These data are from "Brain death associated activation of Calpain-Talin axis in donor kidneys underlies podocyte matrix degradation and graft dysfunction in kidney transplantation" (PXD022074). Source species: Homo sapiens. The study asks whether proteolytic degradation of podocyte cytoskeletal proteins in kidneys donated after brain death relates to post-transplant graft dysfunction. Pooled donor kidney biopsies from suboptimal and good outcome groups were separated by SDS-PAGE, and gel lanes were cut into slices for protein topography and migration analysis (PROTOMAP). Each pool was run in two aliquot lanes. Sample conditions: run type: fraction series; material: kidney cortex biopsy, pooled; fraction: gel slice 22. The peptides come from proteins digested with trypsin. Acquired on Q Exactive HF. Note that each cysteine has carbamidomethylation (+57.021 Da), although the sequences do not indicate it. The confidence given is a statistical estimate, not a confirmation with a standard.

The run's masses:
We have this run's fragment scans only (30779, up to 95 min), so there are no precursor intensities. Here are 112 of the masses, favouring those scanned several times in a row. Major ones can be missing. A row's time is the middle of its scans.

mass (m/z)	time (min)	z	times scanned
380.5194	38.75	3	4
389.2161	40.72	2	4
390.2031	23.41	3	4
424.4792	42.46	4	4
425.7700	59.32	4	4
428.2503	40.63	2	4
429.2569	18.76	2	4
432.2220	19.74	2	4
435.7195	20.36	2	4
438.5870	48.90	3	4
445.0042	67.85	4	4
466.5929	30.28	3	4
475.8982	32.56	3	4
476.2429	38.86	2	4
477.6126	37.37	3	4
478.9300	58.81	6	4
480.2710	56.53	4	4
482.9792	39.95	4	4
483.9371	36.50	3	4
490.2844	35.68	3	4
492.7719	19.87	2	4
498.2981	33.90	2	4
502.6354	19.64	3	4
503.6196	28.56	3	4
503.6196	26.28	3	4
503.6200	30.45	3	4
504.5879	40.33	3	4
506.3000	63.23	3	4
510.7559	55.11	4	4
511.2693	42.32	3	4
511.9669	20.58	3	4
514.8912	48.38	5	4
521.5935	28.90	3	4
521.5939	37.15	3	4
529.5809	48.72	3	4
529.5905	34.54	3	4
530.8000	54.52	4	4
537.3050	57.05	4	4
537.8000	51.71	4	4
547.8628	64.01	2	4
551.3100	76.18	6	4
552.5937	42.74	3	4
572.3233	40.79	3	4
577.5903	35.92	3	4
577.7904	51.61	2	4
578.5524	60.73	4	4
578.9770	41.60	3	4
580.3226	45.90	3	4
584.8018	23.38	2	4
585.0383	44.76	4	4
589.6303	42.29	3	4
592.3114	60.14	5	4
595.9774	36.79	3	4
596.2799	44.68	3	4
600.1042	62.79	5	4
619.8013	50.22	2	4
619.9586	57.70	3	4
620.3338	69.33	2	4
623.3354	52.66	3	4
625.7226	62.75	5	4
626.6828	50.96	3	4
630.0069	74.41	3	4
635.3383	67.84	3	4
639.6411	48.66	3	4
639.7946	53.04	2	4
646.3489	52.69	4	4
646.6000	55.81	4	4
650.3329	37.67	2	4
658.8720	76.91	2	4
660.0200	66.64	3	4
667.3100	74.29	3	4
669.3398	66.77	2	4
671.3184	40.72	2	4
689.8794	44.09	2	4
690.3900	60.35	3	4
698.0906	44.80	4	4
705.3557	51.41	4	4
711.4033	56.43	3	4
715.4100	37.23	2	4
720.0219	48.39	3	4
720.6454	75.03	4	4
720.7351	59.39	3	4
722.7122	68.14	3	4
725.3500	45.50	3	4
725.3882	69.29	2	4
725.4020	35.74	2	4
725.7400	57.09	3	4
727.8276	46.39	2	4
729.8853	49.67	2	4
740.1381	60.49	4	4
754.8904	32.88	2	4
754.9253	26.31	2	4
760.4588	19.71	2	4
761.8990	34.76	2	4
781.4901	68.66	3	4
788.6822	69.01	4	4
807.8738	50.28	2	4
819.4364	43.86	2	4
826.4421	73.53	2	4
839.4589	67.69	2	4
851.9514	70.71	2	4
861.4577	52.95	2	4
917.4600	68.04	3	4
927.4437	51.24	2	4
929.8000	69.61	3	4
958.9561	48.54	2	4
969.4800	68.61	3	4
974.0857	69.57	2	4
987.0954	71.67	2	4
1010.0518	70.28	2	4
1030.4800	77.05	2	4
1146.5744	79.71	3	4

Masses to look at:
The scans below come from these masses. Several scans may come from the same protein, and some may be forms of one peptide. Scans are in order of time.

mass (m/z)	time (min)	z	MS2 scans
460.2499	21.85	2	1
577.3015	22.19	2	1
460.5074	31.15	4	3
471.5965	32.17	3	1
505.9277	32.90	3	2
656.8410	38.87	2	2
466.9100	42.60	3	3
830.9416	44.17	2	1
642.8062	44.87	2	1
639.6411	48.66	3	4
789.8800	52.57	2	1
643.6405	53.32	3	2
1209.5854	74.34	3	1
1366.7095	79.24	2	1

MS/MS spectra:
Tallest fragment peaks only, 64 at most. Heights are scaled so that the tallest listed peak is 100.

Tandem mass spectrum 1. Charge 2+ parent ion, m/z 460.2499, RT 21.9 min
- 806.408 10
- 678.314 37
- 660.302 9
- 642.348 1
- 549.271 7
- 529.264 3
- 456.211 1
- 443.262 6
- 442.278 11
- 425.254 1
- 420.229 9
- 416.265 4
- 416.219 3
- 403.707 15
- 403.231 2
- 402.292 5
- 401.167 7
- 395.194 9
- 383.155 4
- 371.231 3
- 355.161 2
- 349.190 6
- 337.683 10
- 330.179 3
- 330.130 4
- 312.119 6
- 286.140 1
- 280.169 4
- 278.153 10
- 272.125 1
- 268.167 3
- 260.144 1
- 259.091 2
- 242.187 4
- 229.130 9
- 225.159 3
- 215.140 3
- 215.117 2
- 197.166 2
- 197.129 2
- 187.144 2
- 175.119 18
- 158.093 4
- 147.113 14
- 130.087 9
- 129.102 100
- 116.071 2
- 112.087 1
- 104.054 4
Peptide matches: {"LKEEAAMK": "almost certain, 99%"}
Peak identities: 104.054 [M immonium], 129.102 [y1-H2O], 130.087 [y1-NH3], 147.113 [y1], 225.159 [b2-NH3], 242.187 [b2], 260.144 [y2-H2O], 272.125 [EAA internal], 278.153 [y2], 312.119 [EEA-H2O internal], 330.130 [EEA internal], 349.190 [y3], 371.231 [b3], 395.194 [y7-NH3 2+], 401.167 [EEAA internal], 403.707 [y7 2+], 420.229 [y4], 549.271 [y5], 642.348 [b6], 660.302 [y6-H2O], 678.314 [y6], 806.408 [y7]

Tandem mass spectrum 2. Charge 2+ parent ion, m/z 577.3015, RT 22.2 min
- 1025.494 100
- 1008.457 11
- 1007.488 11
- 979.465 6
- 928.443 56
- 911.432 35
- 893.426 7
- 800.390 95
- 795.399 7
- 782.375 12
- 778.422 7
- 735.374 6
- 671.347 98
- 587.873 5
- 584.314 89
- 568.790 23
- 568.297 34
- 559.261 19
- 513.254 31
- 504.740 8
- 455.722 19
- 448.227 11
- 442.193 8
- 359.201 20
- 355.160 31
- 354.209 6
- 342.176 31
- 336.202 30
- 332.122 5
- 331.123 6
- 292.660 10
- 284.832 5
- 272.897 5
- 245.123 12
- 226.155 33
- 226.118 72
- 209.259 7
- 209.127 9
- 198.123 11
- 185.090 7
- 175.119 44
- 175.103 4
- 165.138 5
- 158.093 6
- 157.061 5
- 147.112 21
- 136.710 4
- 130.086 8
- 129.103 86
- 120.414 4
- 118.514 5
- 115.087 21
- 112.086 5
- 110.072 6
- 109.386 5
Peptide matches: {"KPQESPGAPSR": "almost certain, 99%"}
Peak identities: 112.086 [R-NH3 immonium], 158.093 [y1-NH3], 175.119 [y1], 185.090 [SP internal], 198.123 [PQ-CO internal], 209.127 [b2-NH3], 226.118 [PQ internal], 226.155 [b2], 245.123 [y2-NH3], 292.660 [y6 2+], 336.202 [b3-H2O], 342.176 [y3-NH3], 354.209 [b3], 355.160 [PQE internal], 359.201 [y3], 442.193 [PQES internal], 455.722 [y9-H2O 2+], 504.740 [y10-NH3 2+], 513.254 [y10 2+], 568.297 [precursor-H2O 2+], 568.790 [precursor-NH3 2+], 584.314 [y6], 671.347 [y7], 782.375 [y8-H2O], 795.399 [b8], 800.390 [y8], 928.443 [y9], 1007.488 [y10-H2O], 1025.494 [y10]

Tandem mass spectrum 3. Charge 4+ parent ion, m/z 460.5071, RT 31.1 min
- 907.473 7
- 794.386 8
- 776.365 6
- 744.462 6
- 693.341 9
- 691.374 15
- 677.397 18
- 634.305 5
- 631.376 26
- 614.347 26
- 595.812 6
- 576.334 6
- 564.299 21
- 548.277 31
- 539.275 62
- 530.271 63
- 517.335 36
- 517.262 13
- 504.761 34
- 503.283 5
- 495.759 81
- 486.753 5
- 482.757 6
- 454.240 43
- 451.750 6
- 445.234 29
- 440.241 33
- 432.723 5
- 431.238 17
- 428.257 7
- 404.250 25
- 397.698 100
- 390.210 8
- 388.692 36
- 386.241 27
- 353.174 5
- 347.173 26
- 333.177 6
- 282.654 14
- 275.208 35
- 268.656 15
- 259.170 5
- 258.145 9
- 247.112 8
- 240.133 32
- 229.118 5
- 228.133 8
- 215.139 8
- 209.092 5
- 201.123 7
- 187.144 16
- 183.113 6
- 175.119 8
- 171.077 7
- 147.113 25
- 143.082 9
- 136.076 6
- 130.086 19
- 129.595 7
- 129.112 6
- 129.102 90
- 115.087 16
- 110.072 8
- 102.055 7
Peptide matches: {"AAQRHETLTSLNLEKK": "almost certain, 99%"}
Peak identities: 102.055 [E immonium], 110.072 [H immonium], 115.087 [a2], 129.102 [y1-H2O], 129.112 [R immonium], 129.595 [y2-NH3 2+], 130.086 [y1-NH3], 143.082 [b2], 147.113 [y1], 183.113 [SL-H2O internal], 187.144 [TL-CO internal], 201.123 [SL internal], 215.139 [TL internal], 228.133 [LN internal], 240.133 [EK-H2O internal], 258.145 [EK internal], 259.170 [y4 2+], 275.208 [y2], 282.654 [b5 2+], 347.173 [b6 2+], 386.241 [y3-H2O], 388.692 [b7-H2O 2+], 397.698 [b7 2+], 404.250 [y3], 445.234 [b8-H2O 2+], 454.240 [b8 2+], 495.759 [b9-H2O 2+], 504.761 [b9 2+], 517.335 [y4], 539.275 [b10-H2O 2+], 548.277 [b10 2+], 564.299 [b5], 595.812 [b11-H2O 2+], 614.347 [y5-NH3], 631.376 [y5], 693.341 [b6], 744.462 [y6], 776.365 [b7-H2O], 794.386 [b7], 907.473 [b8]

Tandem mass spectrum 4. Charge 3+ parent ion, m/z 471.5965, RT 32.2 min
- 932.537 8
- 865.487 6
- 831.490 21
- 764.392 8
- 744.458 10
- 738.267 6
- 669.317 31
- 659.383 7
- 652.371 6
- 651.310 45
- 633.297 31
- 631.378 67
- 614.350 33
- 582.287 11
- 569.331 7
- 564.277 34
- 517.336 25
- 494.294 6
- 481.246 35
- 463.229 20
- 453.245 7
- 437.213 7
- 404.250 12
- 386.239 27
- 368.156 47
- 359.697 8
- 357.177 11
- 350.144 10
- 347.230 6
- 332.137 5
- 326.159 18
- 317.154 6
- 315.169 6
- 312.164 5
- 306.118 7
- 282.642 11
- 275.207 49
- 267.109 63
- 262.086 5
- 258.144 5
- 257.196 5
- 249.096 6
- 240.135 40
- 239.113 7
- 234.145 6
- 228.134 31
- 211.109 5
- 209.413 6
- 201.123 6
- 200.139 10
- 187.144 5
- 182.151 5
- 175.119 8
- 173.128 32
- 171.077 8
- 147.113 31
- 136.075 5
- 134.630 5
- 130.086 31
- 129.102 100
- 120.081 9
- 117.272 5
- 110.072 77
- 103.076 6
Relative to scan 3, the neutral mass is about 426.23 Da lighter. Recurring here: that scan's y1, y2, y3, y4, y5 and y6. Moved by the same mass: scan 3's b6 to 267.109 (b2 here), b7 to 368.156 (b3 here), b8 to 481.246 (b4 here).
Peptide matches: {"HETLTSLNLEKK": "almost certain, 99%"}
Peak identities: 110.072 [H immonium], 129.102 [y1-H2O], 130.086 [y1-NH3], 147.113 [y1], 173.128 [SL-CO internal], 200.139 [LN-CO internal], 201.123 [SL internal], 228.134 [LN internal], 239.113 [a2], 240.135 [EK-H2O internal], 249.096 [b2-H2O], 257.196 [y2-H2O], 258.144 [EK internal], 267.109 [b2], 275.207 [y2], 282.642 [b5-H2O 2+], 326.159 [b6-H2O 2+], 350.144 [b3-H2O], 357.177 [NLE internal], 368.156 [b3], 386.239 [y3-H2O], 404.250 [y3], 453.245 [a4], 463.229 [b4-H2O], 481.246 [b4], 517.336 [y4], 564.277 [b5-H2O], 582.287 [b5], 614.350 [y5-NH3], 631.378 [y5], 651.310 [b6-H2O], 669.317 [b6], 744.458 [y6], 764.392 [b7-H2O], 831.490 [y7], 932.537 [y8]

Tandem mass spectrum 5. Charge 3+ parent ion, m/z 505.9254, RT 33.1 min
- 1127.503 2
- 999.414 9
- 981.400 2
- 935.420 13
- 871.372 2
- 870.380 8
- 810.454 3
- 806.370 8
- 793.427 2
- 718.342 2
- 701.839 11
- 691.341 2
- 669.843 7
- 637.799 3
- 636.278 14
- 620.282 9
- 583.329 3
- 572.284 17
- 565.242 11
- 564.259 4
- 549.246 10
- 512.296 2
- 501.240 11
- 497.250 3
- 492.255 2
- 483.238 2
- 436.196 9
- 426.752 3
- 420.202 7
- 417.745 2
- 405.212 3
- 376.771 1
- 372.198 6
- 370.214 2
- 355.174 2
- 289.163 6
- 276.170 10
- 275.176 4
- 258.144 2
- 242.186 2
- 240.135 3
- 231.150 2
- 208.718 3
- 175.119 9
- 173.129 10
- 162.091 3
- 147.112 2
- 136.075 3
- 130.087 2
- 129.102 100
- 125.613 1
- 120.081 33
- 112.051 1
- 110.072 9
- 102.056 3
Peptide matches: {"IKFKESFAEM[Oxidation]NR": "almost certain, 99%"}
Peak identities: 102.056 [E immonium], 120.081 [F immonium], 175.119 [y1], 242.186 [b2], 289.163 [y2], 372.198 [y3-CH4SO], 405.212 [FKE internal], 436.196 [y3], 501.240 [y4-CH4SO], 564.259 [y9 2+], 565.242 [y4], 636.278 [y5], 637.799 [y10 2+], 669.843 [y11-CH4SO 2+], 701.839 [y11 2+], 870.380 [y7], 935.420 [y8-CH4SO], 981.400 [y8-H2O], 999.414 [y8], 1127.503 [y9]

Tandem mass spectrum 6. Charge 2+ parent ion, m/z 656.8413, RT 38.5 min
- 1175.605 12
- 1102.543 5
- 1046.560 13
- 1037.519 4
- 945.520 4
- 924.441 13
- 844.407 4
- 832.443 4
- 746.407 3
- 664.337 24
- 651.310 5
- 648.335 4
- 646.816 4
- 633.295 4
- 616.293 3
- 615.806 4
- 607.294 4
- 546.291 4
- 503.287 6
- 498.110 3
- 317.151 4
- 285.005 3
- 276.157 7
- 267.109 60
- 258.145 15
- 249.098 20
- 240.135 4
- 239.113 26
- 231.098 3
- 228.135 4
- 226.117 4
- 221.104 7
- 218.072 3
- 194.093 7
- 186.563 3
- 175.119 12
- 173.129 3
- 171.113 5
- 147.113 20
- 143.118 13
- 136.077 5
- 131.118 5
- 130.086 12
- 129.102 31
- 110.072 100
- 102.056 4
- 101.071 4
Against scan 4, this peptide measures about 100.10 Da lighter. The peaks in common include that scan's b2 and y1. Shifted by that mass: scan 4's y8 to 832.443 (y7 here).
Peptide matches: {"HETLTS[Formyl]LNLEK": "about even, 55%", "HETLT[Formyl]SLNLEK": "less likely, 30%", "anything else": "less likely, 15%"}
The peaks do not settle the modification site.
Peak identities for the leading candidate: 102.056 [E immonium], 110.072 [H immonium], 129.102 [y1-H2O], 130.086 [y1-NH3], 147.113 [y1], 228.135 [LN internal], 231.098 [ET internal], 239.113 [a2], 249.098 [b2-H2O], 258.145 [y2-H2O], 267.109 [b2], 276.157 [y2], 503.287 [y4], 648.335 [precursor-NH3 2+], 832.443 [y7], 924.441 [b8], 945.520 [y8], 1037.519 [b9], 1046.560 [y9], 1175.605 [y10]

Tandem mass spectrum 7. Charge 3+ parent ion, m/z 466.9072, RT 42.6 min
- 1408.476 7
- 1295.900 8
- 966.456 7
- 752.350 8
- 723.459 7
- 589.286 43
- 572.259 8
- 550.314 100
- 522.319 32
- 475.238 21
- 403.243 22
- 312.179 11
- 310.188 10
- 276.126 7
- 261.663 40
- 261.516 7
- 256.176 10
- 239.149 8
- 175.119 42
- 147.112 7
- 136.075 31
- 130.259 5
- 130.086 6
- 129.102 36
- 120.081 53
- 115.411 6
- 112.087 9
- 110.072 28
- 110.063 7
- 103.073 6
Peptide matches: {"VRFFPYNYHR": "almost certain, 99%"}
Peak identities: 110.072 [H immonium], 112.087 [R-NH3 immonium], 120.081 [F immonium], 136.075 [Y immonium], 175.119 [y1], 239.149 [b2-NH3], 256.176 [b2], 312.179 [y2], 403.243 [b3], 475.238 [y3], 522.319 [a4], 550.314 [b4], 572.259 [y4-NH3], 589.286 [y4], 752.350 [y5]

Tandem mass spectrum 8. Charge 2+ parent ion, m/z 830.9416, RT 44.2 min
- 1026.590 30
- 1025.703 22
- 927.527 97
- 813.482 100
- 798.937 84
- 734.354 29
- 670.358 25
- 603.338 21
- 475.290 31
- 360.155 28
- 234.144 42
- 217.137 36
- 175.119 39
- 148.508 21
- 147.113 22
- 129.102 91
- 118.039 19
Peptide matches: {"MLDM[Oxidation]KVNPIQGLASK": "highly likely, 95%"}
Peak identities: 129.102 [y1-H2O], 147.113 [y1], 217.137 [a2], 234.144 [y2], 360.155 [b3], 475.290 [y5], 603.338 [y6], 670.358 [b6-CH4SO], 734.354 [b6], 798.937 [precursor-CH4SO 2+], 813.482 [y8], 927.527 [y9], 1026.590 [y10]

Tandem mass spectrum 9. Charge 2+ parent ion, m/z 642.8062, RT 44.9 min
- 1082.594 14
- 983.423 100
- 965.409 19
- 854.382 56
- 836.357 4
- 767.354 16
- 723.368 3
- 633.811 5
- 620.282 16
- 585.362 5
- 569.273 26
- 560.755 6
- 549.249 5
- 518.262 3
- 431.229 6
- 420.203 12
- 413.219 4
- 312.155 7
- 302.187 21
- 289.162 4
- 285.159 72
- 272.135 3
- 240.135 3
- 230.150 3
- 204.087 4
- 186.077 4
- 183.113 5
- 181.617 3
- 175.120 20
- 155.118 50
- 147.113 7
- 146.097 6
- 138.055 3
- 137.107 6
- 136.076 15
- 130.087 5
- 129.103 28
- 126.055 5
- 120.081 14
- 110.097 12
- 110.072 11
Peptide matches: {"[Delta:H(2)C(2)]-FKESFAEMNR": "about even, 45%", "anything else": "about even, 55%"}
Peak identities: 120.081 [F immonium], 146.097 [a1], 175.120 [y1], 272.135 [y2-NH3], 285.159 [b2-NH3], 289.162 [y2], 302.187 [b2], 413.219 [b3-H2O], 420.203 [y3], 431.229 [b3], 518.262 [b4], 549.249 [y4], 620.282 [y5], 767.354 [y6], 854.382 [y7], 965.409 [y8-H2O], 983.423 [y8]

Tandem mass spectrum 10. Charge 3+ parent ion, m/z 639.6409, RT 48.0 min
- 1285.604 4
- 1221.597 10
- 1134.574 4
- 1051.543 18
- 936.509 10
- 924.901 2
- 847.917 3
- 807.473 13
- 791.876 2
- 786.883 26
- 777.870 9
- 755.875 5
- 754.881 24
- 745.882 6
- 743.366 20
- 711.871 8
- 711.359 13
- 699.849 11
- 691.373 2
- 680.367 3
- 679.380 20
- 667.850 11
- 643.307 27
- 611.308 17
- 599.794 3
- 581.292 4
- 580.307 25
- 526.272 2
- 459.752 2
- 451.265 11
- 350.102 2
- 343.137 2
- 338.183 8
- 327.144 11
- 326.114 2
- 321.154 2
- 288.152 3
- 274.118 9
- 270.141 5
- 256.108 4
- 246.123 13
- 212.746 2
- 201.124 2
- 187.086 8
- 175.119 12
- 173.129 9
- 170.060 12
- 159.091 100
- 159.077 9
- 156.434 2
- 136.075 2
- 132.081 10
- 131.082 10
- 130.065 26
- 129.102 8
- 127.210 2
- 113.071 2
Peptide matches: {"ASWSSLSM[Oxidation]DEKVELYR": "almost certain, 99%"}
Peak identities: 131.082 [a2], 136.075 [Y immonium], 159.077 [b2], 159.091 [W immonium], 173.129 [SL-CO internal], 175.119 [y1], 201.124 [SL internal], 246.123 [SW-CO internal], 256.108 [SW-H2O internal], 274.118 [SW internal], 321.154 [y2-NH3], 327.144 [b3-H2O], 338.183 [y2], 350.102 [SM[Oxidation]D internal], 451.265 [y3], 459.752 [y7-H2O 2+], 526.272 [y8 2+], 580.307 [y4], 599.794 [y9 2+], 611.308 [y10-CH4SO 2+], 643.307 [y10 2+], 667.850 [y11-CH4SO 2+], 679.380 [y5], 699.849 [y11 2+], 743.366 [y12 2+], 754.881 [y13-CH4SO 2+], 777.870 [y13-H2O 2+], 786.883 [y13 2+], 807.473 [y6], 936.509 [y7], 1051.543 [y8], 1134.574 [y9-CH4SO], 1285.604 [y10]

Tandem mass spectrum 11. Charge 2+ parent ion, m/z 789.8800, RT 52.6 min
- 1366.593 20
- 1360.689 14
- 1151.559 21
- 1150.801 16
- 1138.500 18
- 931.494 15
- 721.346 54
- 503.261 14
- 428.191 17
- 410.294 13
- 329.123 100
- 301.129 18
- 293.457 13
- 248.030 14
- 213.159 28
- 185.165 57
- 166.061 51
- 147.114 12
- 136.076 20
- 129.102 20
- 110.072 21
Peptide matches: {"[Formyl]-HYVYGPLPQSFDK": "highly likely, 85%", "anything else": "less likely, 15%"}
Peak identities: 110.072 [H immonium], 129.102 [y1-H2O], 136.076 [Y immonium], 147.114 [y1], 166.061 [b1], 301.129 [a2], 329.123 [b2], 428.191 [b3], 721.346 [y6], 931.494 [y8], 1151.559 [y10]

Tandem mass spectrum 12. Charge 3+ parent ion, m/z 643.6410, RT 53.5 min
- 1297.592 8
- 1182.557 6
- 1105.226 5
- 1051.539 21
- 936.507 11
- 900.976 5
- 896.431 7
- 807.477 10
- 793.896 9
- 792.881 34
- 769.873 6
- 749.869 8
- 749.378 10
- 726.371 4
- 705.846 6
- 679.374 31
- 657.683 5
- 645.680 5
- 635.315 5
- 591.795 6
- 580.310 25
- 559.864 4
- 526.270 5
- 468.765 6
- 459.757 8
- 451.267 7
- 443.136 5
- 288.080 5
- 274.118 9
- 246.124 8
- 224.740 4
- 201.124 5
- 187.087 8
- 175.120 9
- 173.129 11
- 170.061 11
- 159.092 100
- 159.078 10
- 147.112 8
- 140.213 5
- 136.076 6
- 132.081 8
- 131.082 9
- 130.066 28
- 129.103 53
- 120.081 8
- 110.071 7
Relative to scan 10, this peptide measures about 12.00 Da heavier. The peaks in common include that scan's y1, y3, y4, y5, y6, y7, y8 and y8 2+. Shifted by that mass, divided by the ion's charge: that scan's y10 to 1297.592, y11 2+ to 705.846, y12 2+ to 749.378, y13 2+ to 792.881.
Peptide matches: {"ASWSSLS[Formyl]MDEKVELYR": "about even, 50%", "ASWSS[Formyl]LSMDEKVELYR": "less likely, 25%", "ASWS[Formyl]SLSMDEKVELYR": "less likely, 10%", "anything else": "less likely, 15%"}
The peaks do not settle the modification site.
Peak identities for the leading candidate: 131.082 [a2], 136.076 [Y immonium], 159.078 [b2], 159.092 [W immonium], 173.129 [SL-CO internal], 175.120 [y1], 201.124 [SL internal], 246.124 [SW-CO internal], 274.118 [SW internal], 451.267 [y3], 459.757 [y7-H2O 2+], 468.765 [y7 2+], 526.270 [y8 2+], 580.310 [y4], 591.795 [y9 2+], 679.374 [y5], 705.846 [y11 2+], 749.378 [y12 2+], 792.881 [y13 2+], 807.477 [y6], 936.507 [y7], 1051.539 [y8], 1297.592 [y10]

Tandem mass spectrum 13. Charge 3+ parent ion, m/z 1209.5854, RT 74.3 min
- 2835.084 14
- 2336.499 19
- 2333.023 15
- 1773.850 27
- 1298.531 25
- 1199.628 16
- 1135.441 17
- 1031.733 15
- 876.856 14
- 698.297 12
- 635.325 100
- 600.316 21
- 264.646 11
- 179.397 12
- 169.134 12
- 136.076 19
Peptide matches: {"[Acetyl]-MDSRIPYDDYPVVFLPAYENPPAWIPPHER": "about even, 60%", "anything else": "about even, 40%"}
Peak identities: 136.076 [Y immonium], 600.316 [y10 2+], 635.325 [y5], 698.297 [b11 2+], 1199.628 [y10], 1298.531 [b10], 1773.850 [y15]

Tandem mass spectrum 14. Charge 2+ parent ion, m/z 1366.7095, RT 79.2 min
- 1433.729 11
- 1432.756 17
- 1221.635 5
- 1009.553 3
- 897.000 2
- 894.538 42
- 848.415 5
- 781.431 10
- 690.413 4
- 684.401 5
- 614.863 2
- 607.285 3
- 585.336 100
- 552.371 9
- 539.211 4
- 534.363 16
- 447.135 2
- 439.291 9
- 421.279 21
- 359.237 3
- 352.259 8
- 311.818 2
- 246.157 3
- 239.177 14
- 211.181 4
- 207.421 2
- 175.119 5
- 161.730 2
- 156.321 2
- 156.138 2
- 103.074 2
Peptide matches: {"[Delta:H(2)C(2)]-VLLSICSLLCDPNPDDPLVPEIAR": "highly likely, 90%"}
Peak identities: 175.119 [y1], 211.181 [a2], 239.177 [b2], 246.157 [y2], 352.259 [b3], 359.237 [y3], 421.279 [b4-H2O], 439.291 [b4], 534.363 [b5-H2O], 539.211 [PNPDD internal], 552.371 [b5], 585.336 [y5], 684.401 [y6], 781.431 [b7-H2O], 894.538 [y8], 1009.553 [y9], 1221.635 [y11], 1432.756 [y13]

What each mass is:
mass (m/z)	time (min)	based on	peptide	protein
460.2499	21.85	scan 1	LKEEAAMK	FAM162A
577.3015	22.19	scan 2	KPQESPGAPSR	FAM162A
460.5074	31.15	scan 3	AAQRHETLTSLNLEKK	FAM162A
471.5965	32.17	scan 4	HETLTSLNLEKK	FAM162A
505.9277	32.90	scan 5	IKFKESFAEM[Oxidation]NR	COX4I1
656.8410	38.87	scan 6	HETLTS[Formyl]LNLEK (site uncertain)	FAM162A
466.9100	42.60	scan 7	VRFFPYNYHR	PDZD11
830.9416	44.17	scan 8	MLDM[Oxidation]KVNPIQGLASK	COX4I1
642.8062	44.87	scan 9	[Delta:H(2)C(2)]-FKESFAEMNR (only a guess)	COX4I1, if the peptide is right
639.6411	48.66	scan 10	ASWSSLSM[Oxidation]DEKVELYR	COX4I1
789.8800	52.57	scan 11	[Formyl]-HYVYGPLPQSFDK	COX4I1
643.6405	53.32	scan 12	ASWSSLS[Formyl]MDEKVELYR (site uncertain)	COX4I1
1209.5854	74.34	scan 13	[Acetyl]-MDSRIPYDDYPVVFLPAYENPPAWIPPHER (uncertain)	PDZD11, if the peptide is right
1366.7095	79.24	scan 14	[Delta:H(2)C(2)]-VLLSICSLLCDPNPDDPLVPEIAR	UBE2D3 (or a close relative)

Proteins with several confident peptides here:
- Scans 1, 2, 3, 4 and 6: 5 peptides of Protein FAM162A (FAM162A, Q96A26). These scans cover residues 43-53, 125-140 and 143-150 of its 154 residues.
- Scans 5, 8, 10, 11 and 12: 4 peptides of Cytochrome c oxidase subunit 4 isoform 1, mitochondrial (COX4I1, P13073). These scans cover residues 68-95, 123-135 and 145-159 of its 169 residues. Scan 9 may belong here too.